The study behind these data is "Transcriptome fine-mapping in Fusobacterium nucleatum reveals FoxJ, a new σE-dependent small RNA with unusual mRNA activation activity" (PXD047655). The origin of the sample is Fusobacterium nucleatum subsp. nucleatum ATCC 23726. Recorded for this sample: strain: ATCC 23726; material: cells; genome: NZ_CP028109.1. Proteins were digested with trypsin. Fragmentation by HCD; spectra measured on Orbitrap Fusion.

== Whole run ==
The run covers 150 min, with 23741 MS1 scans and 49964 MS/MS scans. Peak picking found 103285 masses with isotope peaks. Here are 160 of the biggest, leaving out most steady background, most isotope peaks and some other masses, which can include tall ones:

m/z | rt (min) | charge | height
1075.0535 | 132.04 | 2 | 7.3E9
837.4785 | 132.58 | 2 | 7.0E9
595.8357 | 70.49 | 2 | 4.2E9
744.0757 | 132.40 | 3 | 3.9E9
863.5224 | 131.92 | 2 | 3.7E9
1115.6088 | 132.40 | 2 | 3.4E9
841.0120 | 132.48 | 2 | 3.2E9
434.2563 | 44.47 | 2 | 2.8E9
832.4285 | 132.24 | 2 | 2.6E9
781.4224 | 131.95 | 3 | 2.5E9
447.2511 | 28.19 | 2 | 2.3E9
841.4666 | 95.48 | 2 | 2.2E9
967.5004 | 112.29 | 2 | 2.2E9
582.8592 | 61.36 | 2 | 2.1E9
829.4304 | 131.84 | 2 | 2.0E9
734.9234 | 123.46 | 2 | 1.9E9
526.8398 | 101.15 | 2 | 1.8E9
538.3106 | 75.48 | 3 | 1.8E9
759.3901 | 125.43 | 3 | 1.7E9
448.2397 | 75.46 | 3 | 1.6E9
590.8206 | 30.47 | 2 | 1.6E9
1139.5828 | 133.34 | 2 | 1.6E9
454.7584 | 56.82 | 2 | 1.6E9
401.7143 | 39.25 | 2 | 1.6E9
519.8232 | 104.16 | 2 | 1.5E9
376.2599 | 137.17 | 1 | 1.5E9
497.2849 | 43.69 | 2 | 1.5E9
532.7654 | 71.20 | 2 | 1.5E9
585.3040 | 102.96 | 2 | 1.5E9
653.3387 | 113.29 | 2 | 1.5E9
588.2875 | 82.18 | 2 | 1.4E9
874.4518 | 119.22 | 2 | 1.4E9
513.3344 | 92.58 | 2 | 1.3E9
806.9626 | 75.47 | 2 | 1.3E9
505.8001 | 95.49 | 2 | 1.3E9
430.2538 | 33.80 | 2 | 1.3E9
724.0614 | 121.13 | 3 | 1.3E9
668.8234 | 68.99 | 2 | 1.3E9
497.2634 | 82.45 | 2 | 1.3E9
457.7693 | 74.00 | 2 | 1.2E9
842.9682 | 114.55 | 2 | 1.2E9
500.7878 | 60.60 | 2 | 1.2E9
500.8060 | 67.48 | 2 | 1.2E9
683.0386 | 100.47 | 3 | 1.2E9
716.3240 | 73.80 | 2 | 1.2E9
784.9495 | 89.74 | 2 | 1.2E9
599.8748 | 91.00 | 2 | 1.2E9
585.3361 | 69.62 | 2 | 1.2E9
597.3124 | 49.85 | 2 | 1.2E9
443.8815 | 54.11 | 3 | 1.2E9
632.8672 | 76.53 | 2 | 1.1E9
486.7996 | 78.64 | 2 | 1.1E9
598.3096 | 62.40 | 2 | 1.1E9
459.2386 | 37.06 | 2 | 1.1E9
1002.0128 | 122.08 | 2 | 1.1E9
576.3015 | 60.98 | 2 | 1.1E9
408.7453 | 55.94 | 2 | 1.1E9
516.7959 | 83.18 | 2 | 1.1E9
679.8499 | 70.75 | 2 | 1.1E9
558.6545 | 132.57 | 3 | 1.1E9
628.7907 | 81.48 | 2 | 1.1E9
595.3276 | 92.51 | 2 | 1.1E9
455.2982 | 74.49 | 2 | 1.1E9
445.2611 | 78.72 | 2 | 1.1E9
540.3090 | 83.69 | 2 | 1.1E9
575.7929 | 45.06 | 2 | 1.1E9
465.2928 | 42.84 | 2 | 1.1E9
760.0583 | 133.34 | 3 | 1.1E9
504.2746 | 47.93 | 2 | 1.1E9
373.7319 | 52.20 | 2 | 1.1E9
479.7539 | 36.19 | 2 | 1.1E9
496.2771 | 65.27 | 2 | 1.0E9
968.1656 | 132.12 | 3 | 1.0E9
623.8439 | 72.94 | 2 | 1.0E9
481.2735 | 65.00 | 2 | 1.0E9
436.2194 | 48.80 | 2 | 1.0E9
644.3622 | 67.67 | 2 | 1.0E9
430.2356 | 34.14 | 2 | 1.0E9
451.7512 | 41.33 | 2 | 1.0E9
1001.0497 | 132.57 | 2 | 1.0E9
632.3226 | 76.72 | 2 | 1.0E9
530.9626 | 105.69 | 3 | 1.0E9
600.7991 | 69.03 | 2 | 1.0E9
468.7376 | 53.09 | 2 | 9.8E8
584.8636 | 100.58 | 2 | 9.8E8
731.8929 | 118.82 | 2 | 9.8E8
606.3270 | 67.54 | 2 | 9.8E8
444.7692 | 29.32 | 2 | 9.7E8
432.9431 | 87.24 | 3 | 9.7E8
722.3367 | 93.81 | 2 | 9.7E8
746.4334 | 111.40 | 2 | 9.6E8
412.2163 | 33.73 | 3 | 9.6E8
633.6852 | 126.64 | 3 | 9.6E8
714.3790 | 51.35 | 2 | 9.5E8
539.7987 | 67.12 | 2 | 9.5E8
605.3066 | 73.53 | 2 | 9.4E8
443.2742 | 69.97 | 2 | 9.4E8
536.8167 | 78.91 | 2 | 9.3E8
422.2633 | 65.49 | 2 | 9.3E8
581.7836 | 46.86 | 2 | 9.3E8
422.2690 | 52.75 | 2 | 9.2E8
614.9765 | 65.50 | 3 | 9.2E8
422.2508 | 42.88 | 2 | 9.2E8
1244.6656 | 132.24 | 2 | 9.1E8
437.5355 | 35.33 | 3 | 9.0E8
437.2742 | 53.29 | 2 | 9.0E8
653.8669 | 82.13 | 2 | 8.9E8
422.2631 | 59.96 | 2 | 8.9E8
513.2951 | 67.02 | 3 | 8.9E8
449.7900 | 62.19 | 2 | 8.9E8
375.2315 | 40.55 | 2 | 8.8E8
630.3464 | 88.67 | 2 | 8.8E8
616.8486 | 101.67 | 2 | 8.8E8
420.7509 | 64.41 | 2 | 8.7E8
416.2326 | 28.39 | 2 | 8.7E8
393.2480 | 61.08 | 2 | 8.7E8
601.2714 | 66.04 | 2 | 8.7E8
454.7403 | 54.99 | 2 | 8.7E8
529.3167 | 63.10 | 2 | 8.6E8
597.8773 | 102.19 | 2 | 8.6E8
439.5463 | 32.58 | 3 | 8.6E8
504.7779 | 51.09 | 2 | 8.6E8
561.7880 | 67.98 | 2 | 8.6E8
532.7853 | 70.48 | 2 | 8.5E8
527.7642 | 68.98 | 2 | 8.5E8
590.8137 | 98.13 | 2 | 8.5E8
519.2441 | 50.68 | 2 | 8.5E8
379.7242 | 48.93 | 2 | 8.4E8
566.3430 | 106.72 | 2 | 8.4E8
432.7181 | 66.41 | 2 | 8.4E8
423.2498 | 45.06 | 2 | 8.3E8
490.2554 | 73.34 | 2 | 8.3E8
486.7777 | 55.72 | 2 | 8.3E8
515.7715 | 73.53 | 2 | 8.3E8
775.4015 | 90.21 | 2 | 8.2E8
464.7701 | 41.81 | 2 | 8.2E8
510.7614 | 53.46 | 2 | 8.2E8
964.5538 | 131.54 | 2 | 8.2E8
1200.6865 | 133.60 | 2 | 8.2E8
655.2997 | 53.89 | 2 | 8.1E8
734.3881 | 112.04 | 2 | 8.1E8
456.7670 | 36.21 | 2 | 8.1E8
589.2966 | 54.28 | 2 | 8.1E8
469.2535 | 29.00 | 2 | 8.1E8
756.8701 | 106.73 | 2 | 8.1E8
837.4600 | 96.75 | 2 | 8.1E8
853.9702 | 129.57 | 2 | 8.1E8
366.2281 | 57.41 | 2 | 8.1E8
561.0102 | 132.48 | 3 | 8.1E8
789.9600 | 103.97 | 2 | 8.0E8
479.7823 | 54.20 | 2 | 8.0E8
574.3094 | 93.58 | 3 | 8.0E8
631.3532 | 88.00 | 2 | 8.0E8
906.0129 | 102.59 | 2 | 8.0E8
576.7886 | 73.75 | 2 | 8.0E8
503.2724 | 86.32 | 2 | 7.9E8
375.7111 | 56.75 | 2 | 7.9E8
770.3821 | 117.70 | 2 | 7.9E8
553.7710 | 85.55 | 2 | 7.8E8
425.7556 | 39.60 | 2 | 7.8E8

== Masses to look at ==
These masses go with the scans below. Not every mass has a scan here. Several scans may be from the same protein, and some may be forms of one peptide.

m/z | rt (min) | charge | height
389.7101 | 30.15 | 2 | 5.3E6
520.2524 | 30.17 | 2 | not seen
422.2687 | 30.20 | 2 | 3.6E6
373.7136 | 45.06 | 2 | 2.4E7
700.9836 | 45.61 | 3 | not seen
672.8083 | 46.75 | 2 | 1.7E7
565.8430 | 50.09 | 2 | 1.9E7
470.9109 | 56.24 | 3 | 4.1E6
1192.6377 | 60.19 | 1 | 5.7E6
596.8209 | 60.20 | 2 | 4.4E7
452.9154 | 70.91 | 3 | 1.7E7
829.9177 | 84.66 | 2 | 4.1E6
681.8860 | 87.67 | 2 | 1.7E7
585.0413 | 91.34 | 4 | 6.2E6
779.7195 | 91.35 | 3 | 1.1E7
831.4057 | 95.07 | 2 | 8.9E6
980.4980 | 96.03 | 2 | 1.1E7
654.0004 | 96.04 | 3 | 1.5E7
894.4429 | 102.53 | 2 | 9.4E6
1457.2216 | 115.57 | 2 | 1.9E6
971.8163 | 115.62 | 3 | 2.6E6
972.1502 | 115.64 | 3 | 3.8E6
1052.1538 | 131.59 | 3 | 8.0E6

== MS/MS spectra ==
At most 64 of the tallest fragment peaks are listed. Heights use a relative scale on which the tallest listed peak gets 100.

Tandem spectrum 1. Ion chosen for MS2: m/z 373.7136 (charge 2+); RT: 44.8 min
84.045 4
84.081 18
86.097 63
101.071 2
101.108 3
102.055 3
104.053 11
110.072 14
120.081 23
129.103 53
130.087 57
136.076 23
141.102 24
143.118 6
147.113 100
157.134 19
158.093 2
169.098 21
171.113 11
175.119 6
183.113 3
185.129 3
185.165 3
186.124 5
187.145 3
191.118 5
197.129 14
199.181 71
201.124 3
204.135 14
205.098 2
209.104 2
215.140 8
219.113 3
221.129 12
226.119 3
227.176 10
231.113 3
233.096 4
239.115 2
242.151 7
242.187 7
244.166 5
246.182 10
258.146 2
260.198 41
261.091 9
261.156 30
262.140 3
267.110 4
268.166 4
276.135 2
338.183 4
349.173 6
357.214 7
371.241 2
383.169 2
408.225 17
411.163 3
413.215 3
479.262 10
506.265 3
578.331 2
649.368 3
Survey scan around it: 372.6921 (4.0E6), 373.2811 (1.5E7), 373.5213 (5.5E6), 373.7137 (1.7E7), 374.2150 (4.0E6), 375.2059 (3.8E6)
Call: PAVAFGGK [confident, 99%]
From: Glucose-1-phosphate adenylyltransferase (glgC, Q8RF63)
Annotation:
- imm(K-NH3), 84.081
- imm(K), 101.108
- imm(F), 120.081
- y1-H2O, 129.103
- y1-NH3, 130.087
- a2, 141.102
- y1, 147.113
- b2, 169.098
- y2-H2O, 186.124
- y2, 204.135
- internal AVA, 242.151
- y3, 261.156
- b3, 268.166
- internal AFG, 276.135
- y4, 408.225
- y5, 479.262
- y6, 578.331
- y7, 649.368

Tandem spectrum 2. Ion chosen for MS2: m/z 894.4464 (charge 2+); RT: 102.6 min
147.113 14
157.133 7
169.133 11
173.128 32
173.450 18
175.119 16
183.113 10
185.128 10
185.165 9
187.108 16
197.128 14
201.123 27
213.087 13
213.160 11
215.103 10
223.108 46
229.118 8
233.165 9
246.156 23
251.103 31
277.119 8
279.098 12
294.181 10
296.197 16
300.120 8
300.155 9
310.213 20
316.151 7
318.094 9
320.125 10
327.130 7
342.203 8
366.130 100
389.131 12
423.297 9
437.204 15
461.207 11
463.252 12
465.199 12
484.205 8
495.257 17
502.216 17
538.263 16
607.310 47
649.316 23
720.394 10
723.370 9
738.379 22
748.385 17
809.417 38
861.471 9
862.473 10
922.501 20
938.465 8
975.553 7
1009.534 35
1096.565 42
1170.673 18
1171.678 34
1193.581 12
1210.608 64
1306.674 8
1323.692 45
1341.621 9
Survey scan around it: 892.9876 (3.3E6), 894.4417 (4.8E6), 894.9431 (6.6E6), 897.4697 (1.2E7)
Call: SYDVLNSSIASIYEAR [confident, 99%]
From: MORN repeat protein (HMPREF0397_1172, D5RD87)
Annotation:
- internal IA-CO, 157.133
- internal SI-CO, 173.128
- y1, 175.119
- internal SI-H2O, 183.113
- internal IA, 185.128
- internal VL-CO, 185.165
- internal DV-CO, 187.108
- internal SI, 201.123
- internal VL, 213.160
- internal DV, 215.103
- a2, 223.108
- y2, 246.156
- b2, 251.103
- internal YD, 279.098
- b3, 366.130
- a4, 437.204
- b4, 465.199
- y4, 538.263
- y6, 738.379
- y7, 809.417
- y8, 922.501
- y9, 1009.534
- y10, 1096.565
- y11-NH3, 1193.581
- y11, 1210.608
- y12-NH3, 1306.674
- y12, 1323.692

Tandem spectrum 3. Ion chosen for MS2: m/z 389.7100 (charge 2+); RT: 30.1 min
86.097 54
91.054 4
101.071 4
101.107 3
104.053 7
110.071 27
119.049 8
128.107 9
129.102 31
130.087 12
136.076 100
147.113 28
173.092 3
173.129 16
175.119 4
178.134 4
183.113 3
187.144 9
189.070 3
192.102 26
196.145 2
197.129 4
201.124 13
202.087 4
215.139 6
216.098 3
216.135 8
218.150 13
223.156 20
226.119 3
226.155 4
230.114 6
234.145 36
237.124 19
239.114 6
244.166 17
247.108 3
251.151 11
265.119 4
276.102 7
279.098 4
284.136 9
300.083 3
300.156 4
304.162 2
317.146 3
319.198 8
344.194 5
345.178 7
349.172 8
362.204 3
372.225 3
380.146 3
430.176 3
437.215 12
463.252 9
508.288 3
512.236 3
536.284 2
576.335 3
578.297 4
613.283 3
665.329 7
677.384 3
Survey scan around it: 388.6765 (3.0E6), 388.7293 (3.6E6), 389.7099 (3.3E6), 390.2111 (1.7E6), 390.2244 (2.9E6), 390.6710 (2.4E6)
Call: ISGMATAK [confident, 99%]
From: MORN repeat protein (HMPREF0397_1172, D5RD87)
Annotation:
- imm(L/I), 86.097
- imm(K), 101.107
- imm(M), 104.053
- y1-H2O, 129.102
- y1-NH3, 130.087
- y1, 147.113
- a2, 173.129
- b2-H2O, 183.113
- b2, 201.124
- y2, 218.150
- internal SGM, 276.102
- y3, 319.198
- y4-H2O, 372.225
- y6, 578.297
- y7, 665.329
Another precursor seems to contribute: VTLTQSK (2+), giving y2 234.145, y3 362.204, y4 463.252, y5 576.335, y6 677.384

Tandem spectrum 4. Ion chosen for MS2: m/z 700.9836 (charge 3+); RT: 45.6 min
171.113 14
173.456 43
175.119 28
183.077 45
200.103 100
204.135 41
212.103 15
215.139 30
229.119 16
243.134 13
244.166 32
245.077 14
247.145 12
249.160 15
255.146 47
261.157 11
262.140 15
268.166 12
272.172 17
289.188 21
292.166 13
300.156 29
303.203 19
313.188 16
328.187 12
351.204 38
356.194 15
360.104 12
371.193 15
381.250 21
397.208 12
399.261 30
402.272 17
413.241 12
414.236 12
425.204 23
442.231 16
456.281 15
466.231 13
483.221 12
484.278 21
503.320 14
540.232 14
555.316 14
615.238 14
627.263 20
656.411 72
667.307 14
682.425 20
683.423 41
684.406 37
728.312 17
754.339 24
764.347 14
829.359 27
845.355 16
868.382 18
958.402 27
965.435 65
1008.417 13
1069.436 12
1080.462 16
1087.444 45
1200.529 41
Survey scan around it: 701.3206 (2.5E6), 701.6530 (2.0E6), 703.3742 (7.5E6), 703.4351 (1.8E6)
Call: KYLDEDEKDPNSSNDFGK [confident, 99%]
From: Glucose-1-phosphate adenylyltransferase (glgC, Q8RF63)
Annotation:
- y2, 204.135
- b2, 292.166
- y3, 351.204
- y4, 466.231
- y9++, 483.221
- y6, 667.307
- y7, 754.339
- b6, 764.347
- y8, 868.382
- y9, 965.435
- y10, 1080.462

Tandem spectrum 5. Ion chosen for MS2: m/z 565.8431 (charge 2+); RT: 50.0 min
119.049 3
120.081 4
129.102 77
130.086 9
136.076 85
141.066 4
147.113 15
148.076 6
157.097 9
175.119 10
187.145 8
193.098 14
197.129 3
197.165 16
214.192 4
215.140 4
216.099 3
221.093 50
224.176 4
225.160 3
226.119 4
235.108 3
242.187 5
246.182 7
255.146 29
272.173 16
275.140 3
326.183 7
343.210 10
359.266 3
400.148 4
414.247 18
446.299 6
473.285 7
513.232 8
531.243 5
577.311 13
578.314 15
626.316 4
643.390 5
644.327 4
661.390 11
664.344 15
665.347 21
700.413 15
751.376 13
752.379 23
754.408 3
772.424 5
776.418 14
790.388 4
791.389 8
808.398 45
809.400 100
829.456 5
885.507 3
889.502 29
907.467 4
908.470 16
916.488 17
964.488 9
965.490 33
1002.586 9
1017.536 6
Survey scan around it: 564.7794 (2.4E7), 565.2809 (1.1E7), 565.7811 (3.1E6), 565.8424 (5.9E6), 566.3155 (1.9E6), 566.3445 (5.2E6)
Call: KIIDSQSLVK [fairly confident, 90%]
From: Glucose-1-phosphate adenylyltransferase (glgC, Q8RF63)
Annotation:
- y1-H2O, 129.102
- y1-NH3, 130.086
- y1, 147.113
- a2, 214.192
- b2-H2O, 224.176
- b2-NH3, 225.160
- b2, 242.187
- y2, 246.182
- y3, 359.266
- y4, 446.299
- y6, 661.390
- b7-H2O, 754.408
- b7, 772.424
- y7, 776.418
- b8, 885.507
- y8, 889.502
- y9, 1002.586
Another precursor seems to contribute: YGVGSSYAAPR (2+), giving y1 175.119, b2 221.093, y2 272.173, y3 343.210, y4 414.247, y5 577.311, y6 664.344, y7 751.376, y8 808.398, y9 907.467, y10 964.488

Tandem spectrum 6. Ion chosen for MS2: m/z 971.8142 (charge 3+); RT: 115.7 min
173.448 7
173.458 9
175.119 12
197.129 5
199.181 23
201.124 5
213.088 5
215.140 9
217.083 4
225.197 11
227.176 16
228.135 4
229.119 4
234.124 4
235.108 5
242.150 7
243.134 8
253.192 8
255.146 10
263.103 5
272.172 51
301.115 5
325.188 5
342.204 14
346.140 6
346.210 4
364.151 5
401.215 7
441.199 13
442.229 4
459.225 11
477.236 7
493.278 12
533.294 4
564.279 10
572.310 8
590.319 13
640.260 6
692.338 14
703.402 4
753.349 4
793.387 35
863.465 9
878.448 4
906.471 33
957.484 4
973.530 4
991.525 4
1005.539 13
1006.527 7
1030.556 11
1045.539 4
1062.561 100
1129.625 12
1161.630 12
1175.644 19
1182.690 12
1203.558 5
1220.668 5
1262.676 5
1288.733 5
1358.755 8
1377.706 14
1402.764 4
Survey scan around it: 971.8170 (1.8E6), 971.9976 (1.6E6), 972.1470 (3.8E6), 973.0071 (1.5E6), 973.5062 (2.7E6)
Call: IIDFTLTNC[Carbamidomethyl]SNSGIDTVGVLTQYEPR [confident, 99%]
From: Glucose-1-phosphate adenylyltransferase (glgC, Q8RF63)
Annotation:
- y1, 175.119
- internal TL-H2O, 197.129
- a2, 199.181
- internal TV, 201.124
- internal TL, 215.140
- internal DT, 217.083
- b2, 227.176
- internal ID, 229.119
- internal DF-CO, 235.108
- y2-NH3, 255.146
- internal DF, 263.103
- y2, 272.172
- b3, 342.204
- internal DFT-H2O, 346.140
- internal DFT, 364.151
- y3, 401.215
- internal IDFT, 477.236
- y4, 564.279
- b5-H2O, 572.310
- b5, 590.319
- y5, 692.338
- b6, 703.402
- y6, 793.387
- y7, 906.471
- y8, 1005.539
- y9-NH3, 1045.539
- y9, 1062.561
- y10, 1161.630
- y11, 1262.676
- y12, 1377.706

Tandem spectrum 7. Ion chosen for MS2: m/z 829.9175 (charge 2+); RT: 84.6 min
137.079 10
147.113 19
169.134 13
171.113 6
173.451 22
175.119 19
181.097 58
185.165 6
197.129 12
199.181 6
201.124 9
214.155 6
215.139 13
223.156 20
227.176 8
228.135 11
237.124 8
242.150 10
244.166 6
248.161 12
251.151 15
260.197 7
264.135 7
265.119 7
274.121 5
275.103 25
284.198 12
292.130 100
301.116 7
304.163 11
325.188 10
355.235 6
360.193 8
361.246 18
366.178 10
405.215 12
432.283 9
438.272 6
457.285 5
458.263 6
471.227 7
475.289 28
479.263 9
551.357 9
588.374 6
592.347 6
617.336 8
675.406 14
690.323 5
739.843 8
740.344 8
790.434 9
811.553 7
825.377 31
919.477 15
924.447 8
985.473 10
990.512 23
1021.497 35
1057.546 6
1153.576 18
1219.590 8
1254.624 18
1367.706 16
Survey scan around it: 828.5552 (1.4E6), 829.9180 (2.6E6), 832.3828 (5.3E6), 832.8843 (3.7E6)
Call: YQLTYAEDSINLTK [confident, 99%]
From: WYL domain-containing protein (HMPREF0397_1527, D5RE92)
Annotation:
- y1, 147.113
- internal LT-H2O, 197.129
- internal SI, 201.124
- internal QL-CO, 214.155
- internal LT, 215.139
- internal IN, 228.135
- internal TY-CO, 237.124
- internal QL, 242.150
- y2, 248.161
- a2, 264.135
- internal TY, 265.119
- b2-H2O, 274.121
- b2-NH3, 275.103
- b2, 292.130
- y3, 361.246
- b3, 405.215
- y4-NH3, 458.263
- y4, 475.289
- y5, 588.374
- y6, 675.406
- y7, 790.434
- y8, 919.477
- y9, 990.512
- y10, 1153.576
- y11, 1254.624
- y12, 1367.706
Another precursor seems to contribute: HIDLLSDQTSC[Carbamidomethyl]HAVYDGGYC[Carbamidomethyl]PVGTSFEER (4+), giving y1 175.119, b2 251.151, y2 304.163, b3 366.178, b4 479.263, b5 592.347, y7 825.377, y8 924.447, y9 1021.497

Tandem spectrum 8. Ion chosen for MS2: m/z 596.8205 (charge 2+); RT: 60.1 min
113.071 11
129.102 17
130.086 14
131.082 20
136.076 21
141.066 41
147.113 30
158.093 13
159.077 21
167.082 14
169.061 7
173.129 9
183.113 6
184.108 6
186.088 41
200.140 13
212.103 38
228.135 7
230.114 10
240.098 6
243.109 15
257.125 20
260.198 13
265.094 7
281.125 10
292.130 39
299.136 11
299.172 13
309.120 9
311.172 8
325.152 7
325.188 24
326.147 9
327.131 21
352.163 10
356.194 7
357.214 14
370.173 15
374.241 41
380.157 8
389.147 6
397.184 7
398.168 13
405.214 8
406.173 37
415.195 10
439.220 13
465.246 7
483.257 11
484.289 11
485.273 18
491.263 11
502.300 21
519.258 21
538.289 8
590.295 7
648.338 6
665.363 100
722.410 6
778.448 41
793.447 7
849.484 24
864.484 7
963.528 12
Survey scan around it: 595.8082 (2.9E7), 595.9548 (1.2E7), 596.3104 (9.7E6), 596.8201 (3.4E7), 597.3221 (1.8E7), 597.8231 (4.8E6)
Call: GTANAIYQNIK [confident, 99%]
From: Glucose-1-phosphate adenylyltransferase (glgC, Q8RF63)
Annotation:
- y1-H2O, 129.102
- y1-NH3, 130.086
- a2, 131.082
- imm(Y), 136.076
- b2-H2O, 141.066
- y1, 147.113
- internal AN-CO, 158.093
- b2, 159.077
- internal AN, 186.088
- internal NI-CO, 200.140
- b3-H2O, 212.103
- internal NI, 228.135
- b3, 230.114
- internal QN, 243.109
- internal ANA, 257.125
- y2, 260.198
- internal YQ, 292.130
- internal NAI, 299.172
- b4-H2O, 326.147
- b4-NH3, 327.131
- internal QNI, 356.194
- y3-NH3, 357.214
- y3, 374.241
- b5-H2O, 397.184
- b5-NH3, 398.168
- internal IYQ, 405.214
- internal YQN, 406.173
- b5, 415.195
- y4-H2O, 484.289
- y4-NH3, 485.273
- y4, 502.300
- internal IYQN, 519.258
- y5-NH3, 648.338
- y5, 665.363
- y6, 778.448
- y7, 849.484
- y8, 963.528
Another precursor seems to contribute: VTQAAALVYEK (2+), giving y3 439.220, y4 538.289, y6 722.410, y7 793.447, y8 864.484

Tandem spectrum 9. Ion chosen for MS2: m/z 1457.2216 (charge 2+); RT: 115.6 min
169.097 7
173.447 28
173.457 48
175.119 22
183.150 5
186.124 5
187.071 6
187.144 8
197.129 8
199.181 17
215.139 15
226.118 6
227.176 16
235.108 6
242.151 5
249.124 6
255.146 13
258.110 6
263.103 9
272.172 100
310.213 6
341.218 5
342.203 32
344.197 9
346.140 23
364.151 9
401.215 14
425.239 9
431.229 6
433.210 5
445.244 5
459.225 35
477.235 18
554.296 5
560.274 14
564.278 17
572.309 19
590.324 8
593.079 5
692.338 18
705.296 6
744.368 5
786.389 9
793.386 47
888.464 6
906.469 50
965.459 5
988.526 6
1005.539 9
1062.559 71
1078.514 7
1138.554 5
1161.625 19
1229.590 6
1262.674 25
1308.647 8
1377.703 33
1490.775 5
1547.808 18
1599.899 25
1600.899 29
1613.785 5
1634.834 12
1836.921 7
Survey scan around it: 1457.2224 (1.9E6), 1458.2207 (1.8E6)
Same neutral mass as scan 6, at another charge and at about the same time. The peaks in common include scan 6's y5, y6, y7, y8, y9, y10, y11 and y12.
Call: IIDFTLTNC[Carbamidomethyl]SNSGIDTVGVLTQYEPR [confident, 99%]
From: Glucose-1-phosphate adenylyltransferase (glgC, Q8RF63)
Annotation:
- y1, 175.119
- internal TL-CO, 187.144
- internal TL-H2O, 197.129
- a2, 199.181
- internal TL, 215.139
- b2, 227.176
- internal DF-CO, 235.108
- internal FT, 249.124
- y2-NH3, 255.146
- internal DF, 263.103
- y2, 272.172
- b3, 342.203
- internal DFT-H2O, 346.140
- internal DFT, 364.151
- y3, 401.215
- internal IDFT, 477.235
- y4, 564.278
- b5-H2O, 572.309
- b5, 590.324
- y5, 692.338
- y6, 793.386
- y7-H2O, 888.464
- y7, 906.469
- y8, 1005.539
- y9, 1062.559
- y10, 1161.625
- y11, 1262.674
- y12, 1377.703
- y13, 1490.775
- y14, 1547.808
- y15, 1634.834

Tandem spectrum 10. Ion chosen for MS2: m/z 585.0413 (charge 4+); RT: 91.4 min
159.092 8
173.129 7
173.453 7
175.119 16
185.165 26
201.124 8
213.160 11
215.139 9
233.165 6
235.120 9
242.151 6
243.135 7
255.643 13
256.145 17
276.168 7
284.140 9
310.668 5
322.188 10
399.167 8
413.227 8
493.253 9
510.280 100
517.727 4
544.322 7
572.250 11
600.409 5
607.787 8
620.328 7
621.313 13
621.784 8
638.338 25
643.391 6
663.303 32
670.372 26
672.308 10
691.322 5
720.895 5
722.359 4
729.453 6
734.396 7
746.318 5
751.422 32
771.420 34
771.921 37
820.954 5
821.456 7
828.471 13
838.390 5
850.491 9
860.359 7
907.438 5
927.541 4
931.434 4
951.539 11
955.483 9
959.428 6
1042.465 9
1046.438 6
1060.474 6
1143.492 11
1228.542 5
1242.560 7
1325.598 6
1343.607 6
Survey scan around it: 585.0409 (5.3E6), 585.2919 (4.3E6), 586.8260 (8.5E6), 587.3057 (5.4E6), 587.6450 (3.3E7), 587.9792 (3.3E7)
Call: GSPWDLDRMDGGVTVLQPHTR [fairly confident, 90%]
From: Glucose-1-phosphate adenylyltransferase (glgC, Q8RF63)
Annotation:
- imm(W), 159.092
- y1, 175.119
- y4++, 255.643
- y2, 276.168
- y5-H2O++, 310.668
- internal PWD, 399.167
- y3, 413.227
- y4-NH3, 493.253
- y4, 510.280
- y5-H2O, 620.328
- y5-NH3, 621.313
- y5, 638.338
- y6-NH3, 734.396
- y6, 751.422
- y7, 850.491
- y8, 951.539
- y17++, 955.483

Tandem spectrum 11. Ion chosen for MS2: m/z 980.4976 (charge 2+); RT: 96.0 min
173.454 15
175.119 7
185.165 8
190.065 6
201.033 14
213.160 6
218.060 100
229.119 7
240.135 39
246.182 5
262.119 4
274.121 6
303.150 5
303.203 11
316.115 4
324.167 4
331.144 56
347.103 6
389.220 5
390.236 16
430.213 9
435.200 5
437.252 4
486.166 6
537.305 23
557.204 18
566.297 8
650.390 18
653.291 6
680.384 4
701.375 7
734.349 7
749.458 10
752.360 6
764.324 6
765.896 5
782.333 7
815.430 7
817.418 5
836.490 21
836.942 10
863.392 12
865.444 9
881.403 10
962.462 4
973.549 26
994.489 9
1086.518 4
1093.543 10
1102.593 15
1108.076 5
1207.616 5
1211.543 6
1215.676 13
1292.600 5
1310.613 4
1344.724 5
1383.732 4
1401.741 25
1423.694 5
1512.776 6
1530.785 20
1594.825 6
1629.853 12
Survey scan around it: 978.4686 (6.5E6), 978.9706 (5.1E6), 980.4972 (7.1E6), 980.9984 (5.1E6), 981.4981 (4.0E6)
Call: GC[Carbamidomethyl]IVEGEIEHSVIFSGVK [confident, 99%]
From: Glucose-1-phosphate adenylyltransferase (glgC, Q8RF63)
Annotation:
- internal IV-CO, 185.165
- a2, 190.065
- internal IV, 213.160
- b2, 218.060
- internal VE, 229.119
- y2, 246.182
- internal C[Carbamidomethyl]I, 274.121
- a3, 303.150
- y3, 303.203
- internal EGE, 316.115
- internal HSV, 324.167
- b3, 331.144
- y4, 390.236
- b4, 430.213
- internal HSVI, 437.252
- y5, 537.305
- y6, 650.390
- y13++, 701.375
- y7, 749.458
- y14++, 765.896
- y15++, 815.430
- y8, 836.490
- y9, 973.549
- y10, 1102.593
- b11, 1211.543
- y11, 1215.676
- b12-H2O, 1292.600
- b12, 1310.613
- y12, 1344.724
- y13-H2O, 1383.732
- y13, 1401.741
- b13, 1423.694
- y14-H2O, 1512.776
- y14, 1530.785
- y15, 1629.853

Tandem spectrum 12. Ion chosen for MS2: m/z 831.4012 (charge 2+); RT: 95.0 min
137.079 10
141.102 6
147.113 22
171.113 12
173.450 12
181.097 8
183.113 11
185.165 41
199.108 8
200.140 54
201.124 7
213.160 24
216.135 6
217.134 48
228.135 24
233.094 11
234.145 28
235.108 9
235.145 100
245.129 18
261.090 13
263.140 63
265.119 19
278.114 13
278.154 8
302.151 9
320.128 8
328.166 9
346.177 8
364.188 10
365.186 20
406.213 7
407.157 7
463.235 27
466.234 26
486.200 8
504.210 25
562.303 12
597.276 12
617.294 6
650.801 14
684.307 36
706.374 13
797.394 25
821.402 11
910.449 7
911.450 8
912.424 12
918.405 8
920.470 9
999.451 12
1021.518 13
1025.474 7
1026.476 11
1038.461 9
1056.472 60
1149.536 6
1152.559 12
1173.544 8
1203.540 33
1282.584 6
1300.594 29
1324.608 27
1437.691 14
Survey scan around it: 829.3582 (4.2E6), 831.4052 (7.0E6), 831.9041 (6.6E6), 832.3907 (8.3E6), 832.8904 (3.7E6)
Call: IVYNFDNSFVGGAMK [fairly confident, 90%]
From: MORN repeat protein (HMPREF0397_1172, D5RD87)
Annotation:
- y1, 147.113
- a2, 185.165
- b2, 213.160
- y2, 278.154
- y4, 406.213
- y5, 463.235
- y6, 562.303
- y9, 910.449
- y9 isotope, 911.450
- y10, 1025.474

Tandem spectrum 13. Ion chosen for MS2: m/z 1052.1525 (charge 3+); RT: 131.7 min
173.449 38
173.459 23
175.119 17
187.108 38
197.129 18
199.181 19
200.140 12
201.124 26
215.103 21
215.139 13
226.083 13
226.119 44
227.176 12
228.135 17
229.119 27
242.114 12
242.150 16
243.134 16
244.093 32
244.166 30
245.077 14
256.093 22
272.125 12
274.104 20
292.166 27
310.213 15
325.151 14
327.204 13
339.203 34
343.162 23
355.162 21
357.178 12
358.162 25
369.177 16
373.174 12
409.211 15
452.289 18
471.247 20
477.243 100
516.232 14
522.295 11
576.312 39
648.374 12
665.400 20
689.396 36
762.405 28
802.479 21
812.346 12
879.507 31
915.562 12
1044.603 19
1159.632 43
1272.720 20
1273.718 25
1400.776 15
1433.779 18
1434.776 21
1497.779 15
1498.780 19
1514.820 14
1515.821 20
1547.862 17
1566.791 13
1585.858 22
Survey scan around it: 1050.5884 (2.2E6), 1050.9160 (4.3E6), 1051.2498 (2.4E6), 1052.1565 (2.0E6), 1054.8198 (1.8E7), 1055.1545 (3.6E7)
Call: DVGTIQSFWDAHMDLLSEDNELDLFDK picked at isotope +1 [tentative, 55%]; or another sequence or form [tentative, 45%]
From: Glucose-1-phosphate adenylyltransferase (glgC, Q8RF63), if the peptide is right
Annotation:
- a2, 187.108
- b2, 215.103
- b3, 272.125
- b4-H2O, 355.162
- b4, 373.174
- y3, 409.211
- y4, 522.295

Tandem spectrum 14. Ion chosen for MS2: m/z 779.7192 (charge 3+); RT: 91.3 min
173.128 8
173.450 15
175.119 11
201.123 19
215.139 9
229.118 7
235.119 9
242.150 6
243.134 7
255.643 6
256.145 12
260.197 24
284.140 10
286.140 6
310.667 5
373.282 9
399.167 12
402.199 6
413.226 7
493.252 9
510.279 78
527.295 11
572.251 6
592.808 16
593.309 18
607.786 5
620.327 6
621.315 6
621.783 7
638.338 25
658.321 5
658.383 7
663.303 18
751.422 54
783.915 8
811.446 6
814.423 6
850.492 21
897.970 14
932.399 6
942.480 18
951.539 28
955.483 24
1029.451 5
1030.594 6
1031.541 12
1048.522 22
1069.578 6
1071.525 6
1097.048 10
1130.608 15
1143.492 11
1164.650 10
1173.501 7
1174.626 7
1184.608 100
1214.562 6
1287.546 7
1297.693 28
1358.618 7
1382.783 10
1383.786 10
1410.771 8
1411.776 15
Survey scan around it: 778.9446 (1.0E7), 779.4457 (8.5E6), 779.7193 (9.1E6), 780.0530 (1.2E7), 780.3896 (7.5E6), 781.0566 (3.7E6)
The same neutral mass as scan 10, at another charge and at about the same time. Shared peaks include scan 10's y3, y4, y4++, y5, y6, y7, y8 and y17++.
Call: GSPWDLDRMDGGVTVLQPHTR [confident, 99%]
From: Glucose-1-phosphate adenylyltransferase (glgC, Q8RF63)
Annotation:
- y1, 175.119
- y4++, 255.643
- y5-H2O++, 310.667
- internal PWD, 399.167
- y3, 413.226
- y4-NH3, 493.252
- y4, 510.279
- y5-H2O, 620.327
- y5-NH3, 621.315
- y5, 638.338
- y6, 751.422
- y14++, 783.915
- y7, 850.492
- y16++, 897.970
- y8, 951.539
- y17++, 955.483
- y18++, 1048.522
- y19++, 1097.048
- y11, 1164.650
- b10, 1173.501
- b12, 1287.546
Another precursor seems to contribute: IEQRPQGFLDIIK (2+), giving b2 243.134, y2 260.197, y3 373.282, b4 527.295, y9 1030.594, b9 1069.578, b10 1184.608, b11 1297.693, b12 1410.771

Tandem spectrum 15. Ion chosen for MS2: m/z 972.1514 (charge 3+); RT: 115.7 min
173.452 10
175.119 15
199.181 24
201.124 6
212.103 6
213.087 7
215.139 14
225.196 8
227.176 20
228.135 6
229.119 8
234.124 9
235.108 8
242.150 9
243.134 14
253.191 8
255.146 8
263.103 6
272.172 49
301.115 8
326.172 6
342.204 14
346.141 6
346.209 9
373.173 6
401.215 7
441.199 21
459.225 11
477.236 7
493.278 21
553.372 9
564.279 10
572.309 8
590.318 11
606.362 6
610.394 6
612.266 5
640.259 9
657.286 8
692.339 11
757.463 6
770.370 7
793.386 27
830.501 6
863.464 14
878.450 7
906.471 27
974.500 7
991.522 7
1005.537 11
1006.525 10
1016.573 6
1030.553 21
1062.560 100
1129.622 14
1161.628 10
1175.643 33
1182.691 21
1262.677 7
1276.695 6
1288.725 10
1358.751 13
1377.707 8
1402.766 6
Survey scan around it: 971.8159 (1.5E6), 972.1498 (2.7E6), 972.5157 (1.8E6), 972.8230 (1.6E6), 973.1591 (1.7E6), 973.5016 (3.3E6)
Call: IIDFTLTNC[Carbamidomethyl]SNSGIDTVGVLTQYEPR picked at isotope +1 [fairly confident, 95%]
From: Glucose-1-phosphate adenylyltransferase (glgC, Q8RF63)
Annotation:
- y1, 175.119
- a2, 199.181
- internal TV, 201.124
- internal TL, 215.139
- b2, 227.176
- internal ID, 229.119
- internal DF-CO, 235.108
- y2-NH3, 255.146
- internal DF, 263.103
- y2, 272.172
- b3, 342.204
- internal SGID, 373.173
- y3, 401.215
- internal IDFT, 477.236
- y4, 564.279
- b5-H2O, 572.309
- b5, 590.318
- y5, 692.339
- y6, 793.386
- y7, 906.471
- y8, 1005.537
- y9, 1062.560
- y10, 1161.628
- y11, 1262.677
- y12, 1377.707

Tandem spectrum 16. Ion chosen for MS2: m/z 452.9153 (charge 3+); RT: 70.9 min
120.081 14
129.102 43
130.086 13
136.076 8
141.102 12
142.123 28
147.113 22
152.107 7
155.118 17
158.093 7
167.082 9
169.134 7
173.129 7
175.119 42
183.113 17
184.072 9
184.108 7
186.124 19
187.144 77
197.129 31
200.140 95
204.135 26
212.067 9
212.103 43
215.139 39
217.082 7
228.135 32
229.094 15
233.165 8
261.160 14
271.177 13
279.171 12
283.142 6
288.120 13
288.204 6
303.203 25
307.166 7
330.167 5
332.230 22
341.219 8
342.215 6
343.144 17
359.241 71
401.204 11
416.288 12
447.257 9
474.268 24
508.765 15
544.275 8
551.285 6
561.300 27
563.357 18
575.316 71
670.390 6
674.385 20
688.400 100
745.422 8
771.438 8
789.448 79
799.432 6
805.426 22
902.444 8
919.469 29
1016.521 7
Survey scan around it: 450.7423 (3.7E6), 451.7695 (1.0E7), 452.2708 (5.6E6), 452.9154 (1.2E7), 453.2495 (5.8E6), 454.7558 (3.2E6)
Call: NIIPNMLNDGKK [confident, 98%]
From: Glucose-1-phosphate adenylyltransferase (glgC, Q8RF63)
Annotation:
- y1-H2O, 129.102
- y1-NH3, 130.086
- y1, 147.113
- a2, 200.140
- b2, 228.135
- y3, 332.230
- b3, 341.219
- internal PNM, 343.144
- y4, 447.257
- y9++, 508.765
- y5-NH3, 544.275
- y5, 561.300
- y6, 674.385
- y7, 805.426
- y8-NH3, 902.444
- y8, 919.469
- y9, 1016.521

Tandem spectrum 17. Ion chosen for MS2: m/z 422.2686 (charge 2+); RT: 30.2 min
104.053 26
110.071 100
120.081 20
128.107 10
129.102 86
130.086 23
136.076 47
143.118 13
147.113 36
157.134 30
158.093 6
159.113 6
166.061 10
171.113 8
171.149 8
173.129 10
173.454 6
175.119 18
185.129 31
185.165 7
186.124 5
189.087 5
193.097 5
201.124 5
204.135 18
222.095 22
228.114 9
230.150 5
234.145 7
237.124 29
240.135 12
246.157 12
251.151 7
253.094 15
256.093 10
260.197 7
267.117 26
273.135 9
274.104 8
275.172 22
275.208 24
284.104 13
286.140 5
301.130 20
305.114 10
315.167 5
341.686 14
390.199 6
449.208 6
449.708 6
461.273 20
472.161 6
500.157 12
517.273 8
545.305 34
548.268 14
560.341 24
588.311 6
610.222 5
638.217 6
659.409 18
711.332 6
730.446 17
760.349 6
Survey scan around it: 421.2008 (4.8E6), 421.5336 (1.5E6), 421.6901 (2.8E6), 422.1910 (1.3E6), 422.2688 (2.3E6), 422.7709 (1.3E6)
Call: IAVVGEKK [confident, 99%]
From: Glucose-1-phosphate adenylyltransferase (glgC, Q8RF63)
Annotation:
- y1-H2O, 129.102
- y1-NH3, 130.086
- y1, 147.113
- a2, 157.134
- b2, 185.129
- y2, 275.208
- internal VGE, 286.140
- internal GEK, 315.167
- y4, 461.273
- y5, 560.341
- y6, 659.409
- y7, 730.446

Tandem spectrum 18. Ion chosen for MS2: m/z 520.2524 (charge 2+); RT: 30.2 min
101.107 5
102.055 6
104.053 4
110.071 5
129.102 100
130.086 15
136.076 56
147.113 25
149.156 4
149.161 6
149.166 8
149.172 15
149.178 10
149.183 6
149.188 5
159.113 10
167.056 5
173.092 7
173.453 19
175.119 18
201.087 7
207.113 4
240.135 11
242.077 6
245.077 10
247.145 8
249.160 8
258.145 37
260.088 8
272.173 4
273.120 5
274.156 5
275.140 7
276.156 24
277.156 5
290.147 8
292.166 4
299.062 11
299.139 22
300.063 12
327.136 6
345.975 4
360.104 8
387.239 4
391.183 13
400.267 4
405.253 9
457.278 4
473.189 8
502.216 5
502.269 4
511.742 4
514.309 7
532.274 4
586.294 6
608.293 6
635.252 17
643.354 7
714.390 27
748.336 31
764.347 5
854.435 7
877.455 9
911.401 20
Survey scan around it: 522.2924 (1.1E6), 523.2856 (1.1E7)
Call: KYLDEDEK [confident, 99%]
From: Glucose-1-phosphate adenylyltransferase (glgC, Q8RF63)
Annotation:
- a1, 101.107
- imm(E), 102.055
- y1-H2O, 129.102
- y1-NH3, 130.086
- imm(Y), 136.076
- y1, 147.113
- y2-H2O, 258.145
- b2-H2O, 274.156
- b2-NH3, 275.140
- y2, 276.156
- b2, 292.166
- internal DED, 360.104
- b3-H2O, 387.239
- y3, 391.183
- b3, 405.253
- internal LDED, 473.189
- y4-H2O, 502.216
- b4-H2O, 502.269
- parent-NH3++, 511.742
- y5, 635.252
- y6, 748.336
- b6, 764.347
- y7, 911.401

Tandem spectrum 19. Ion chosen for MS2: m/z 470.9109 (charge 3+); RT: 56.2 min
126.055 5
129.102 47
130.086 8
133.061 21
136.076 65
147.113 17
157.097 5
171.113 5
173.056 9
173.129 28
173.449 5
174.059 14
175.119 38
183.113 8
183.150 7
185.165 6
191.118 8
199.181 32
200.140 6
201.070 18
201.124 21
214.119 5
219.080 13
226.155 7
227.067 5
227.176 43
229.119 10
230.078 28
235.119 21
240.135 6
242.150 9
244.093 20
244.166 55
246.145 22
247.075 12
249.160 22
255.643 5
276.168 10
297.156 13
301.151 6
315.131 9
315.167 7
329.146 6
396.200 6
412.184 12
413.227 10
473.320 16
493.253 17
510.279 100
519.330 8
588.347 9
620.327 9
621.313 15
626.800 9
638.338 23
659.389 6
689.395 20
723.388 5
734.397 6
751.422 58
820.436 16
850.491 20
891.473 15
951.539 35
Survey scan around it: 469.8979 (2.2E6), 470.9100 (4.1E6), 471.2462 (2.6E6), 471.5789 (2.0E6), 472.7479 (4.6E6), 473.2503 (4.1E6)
Against scan 14, this peptide measures about 926.42 Da lighter. Shared peaks include scan 14's y1, y3, y4, y4++, y5, y6, y7 and y8. Moved by the same mass: that scan's b10 to 247.075 (b2 here).
Call: MDGGVTVLQPHTR [confident, 99%]
From: Glucose-1-phosphate adenylyltransferase (glgC, Q8RF63)
Annotation:
- y1, 175.119
- internal GGV, 214.119
- a2, 219.080
- internal DGG, 230.078
- b2, 247.075
- y4++, 255.643
- y2, 276.168
- internal GGVT, 315.167
- internal DGGV, 329.146
- y3-NH3, 396.200
- y3, 413.227
- y4-NH3, 493.253
- y4, 510.279
- y5-H2O, 620.327
- y5-NH3, 621.313
- y5, 638.338
- y6-NH3, 734.397
- y6, 751.422
- y7, 850.491
- y8, 951.539

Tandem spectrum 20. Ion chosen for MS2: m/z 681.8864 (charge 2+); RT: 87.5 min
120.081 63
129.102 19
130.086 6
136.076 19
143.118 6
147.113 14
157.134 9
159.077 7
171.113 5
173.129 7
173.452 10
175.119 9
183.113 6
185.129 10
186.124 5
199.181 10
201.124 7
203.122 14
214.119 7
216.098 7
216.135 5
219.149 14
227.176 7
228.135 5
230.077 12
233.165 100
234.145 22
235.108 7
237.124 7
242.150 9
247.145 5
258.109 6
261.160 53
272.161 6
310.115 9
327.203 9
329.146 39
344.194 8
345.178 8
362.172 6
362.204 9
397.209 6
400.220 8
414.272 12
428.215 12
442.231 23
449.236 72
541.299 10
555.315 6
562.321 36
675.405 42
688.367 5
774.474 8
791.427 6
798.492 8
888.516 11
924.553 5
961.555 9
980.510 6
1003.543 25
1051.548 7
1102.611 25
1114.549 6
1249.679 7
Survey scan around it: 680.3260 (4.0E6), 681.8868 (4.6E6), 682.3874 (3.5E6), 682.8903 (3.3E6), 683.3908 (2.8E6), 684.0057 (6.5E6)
Call: IFVDNVLISQSK [confident, 99%]
From: MORN repeat protein (HMPREF0397_1172, D5RD87)
Annotation:
- imm(F), 120.081
- y1-H2O, 129.102
- y1-NH3, 130.086
- y1, 147.113
- internal IS-CO, 173.129
- internal IS-H2O, 183.113
- internal NV-CO, 186.124
- internal LI-CO, 199.181
- internal IS, 201.124
- internal NV, 214.119
- internal SQ, 216.098
- y2-H2O, 216.135
- internal FV-CO, 219.149
- internal LI, 227.176
- internal DN, 230.077
- a2, 233.165
- y2, 234.145
- internal FV, 247.145
- b2, 261.160
- internal NVL, 327.203
- internal VDN, 329.146
- y3-H2O, 344.194
- y3-NH3, 345.178
- internal FVD, 362.172
- y3, 362.204
- internal VDNV, 428.215
- internal DNVL, 442.231
- y4, 449.236
- y5, 562.321
- y6, 675.405
- b6, 688.367
- y7, 774.474
- y8, 888.516
- y9, 1003.543
- y10, 1102.611
- y11, 1249.679

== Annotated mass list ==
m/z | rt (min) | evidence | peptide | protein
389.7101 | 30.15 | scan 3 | ISGMATAK | MORN repeat protein (D5RD87)
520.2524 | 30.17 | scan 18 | KYLDEDEK | glgC
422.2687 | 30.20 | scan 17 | IAVVGEKK | glgC
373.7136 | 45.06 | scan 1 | PAVAFGGK | glgC
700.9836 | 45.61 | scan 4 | KYLDEDEKDPNSSNDFGK | glgC
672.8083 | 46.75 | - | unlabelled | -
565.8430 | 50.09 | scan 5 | KIIDSQSLVK | glgC
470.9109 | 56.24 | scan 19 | MDGGVTVLQPHTR | glgC
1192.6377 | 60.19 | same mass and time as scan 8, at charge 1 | GTANAIYQNIK | glgC
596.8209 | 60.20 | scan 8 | GTANAIYQNIK | glgC
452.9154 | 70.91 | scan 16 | NIIPNMLNDGKK | glgC
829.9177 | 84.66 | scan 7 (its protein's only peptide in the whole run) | YQLTYAEDSINLTK | WYL domain-containing protein (D5RE92) (rests on one peptide)
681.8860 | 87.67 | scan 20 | IFVDNVLISQSK | MORN repeat protein (D5RD87)
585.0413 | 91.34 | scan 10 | GSPWDLDRMDGGVTVLQPHTR | glgC
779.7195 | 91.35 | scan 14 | GSPWDLDRMDGGVTVLQPHTR | glgC
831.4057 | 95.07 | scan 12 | IVYNFDNSFVGGAMK | MORN repeat protein (D5RD87)
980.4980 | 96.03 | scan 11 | GC[Carbamidomethyl]IVEGEIEHSVIFSGVK | glgC
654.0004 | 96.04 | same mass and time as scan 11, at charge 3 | GC[Carbamidomethyl]IVEGEIEHSVIFSGVK | glgC
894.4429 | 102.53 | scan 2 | SYDVLNSSIASIYEAR | MORN repeat protein (D5RD87)
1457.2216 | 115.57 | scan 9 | IIDFTLTNC[Carbamidomethyl]SNSGIDTVGVLTQYEPR | glgC
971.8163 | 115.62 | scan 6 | IIDFTLTNC[Carbamidomethyl]SNSGIDTVGVLTQYEPR | glgC
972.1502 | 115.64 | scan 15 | IIDFTLTNC[Carbamidomethyl]SNSGIDTVGVLTQYEPR picked at isotope +1 | glgC
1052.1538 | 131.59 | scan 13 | DVGTIQSFWDAHMDLLSEDNELDLFDK picked at isotope +1 (uncertain) | glgC, if the peptide is right

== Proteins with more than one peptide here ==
- Scans 1, 4, 5, 6, 8, 9, 10, 11, 14, 15, 16, 17, 18 and 19: 11 peptides of Glucose-1-phosphate adenylyltransferase (glgC, Q8RF63). These scans cover residues 31-38, 41-66, 75-95, 105-115, 207-236, 304-321 and 368-384 of its 384 residues. Scan 13 may belong here too.
- Scans 2, 3, 12 and 20: 4 peptides of MORN repeat protein (HMPREF0397_1172, D5RD87). These scans cover residues 168-183, 210-236 and 255-262 of its 295 residues.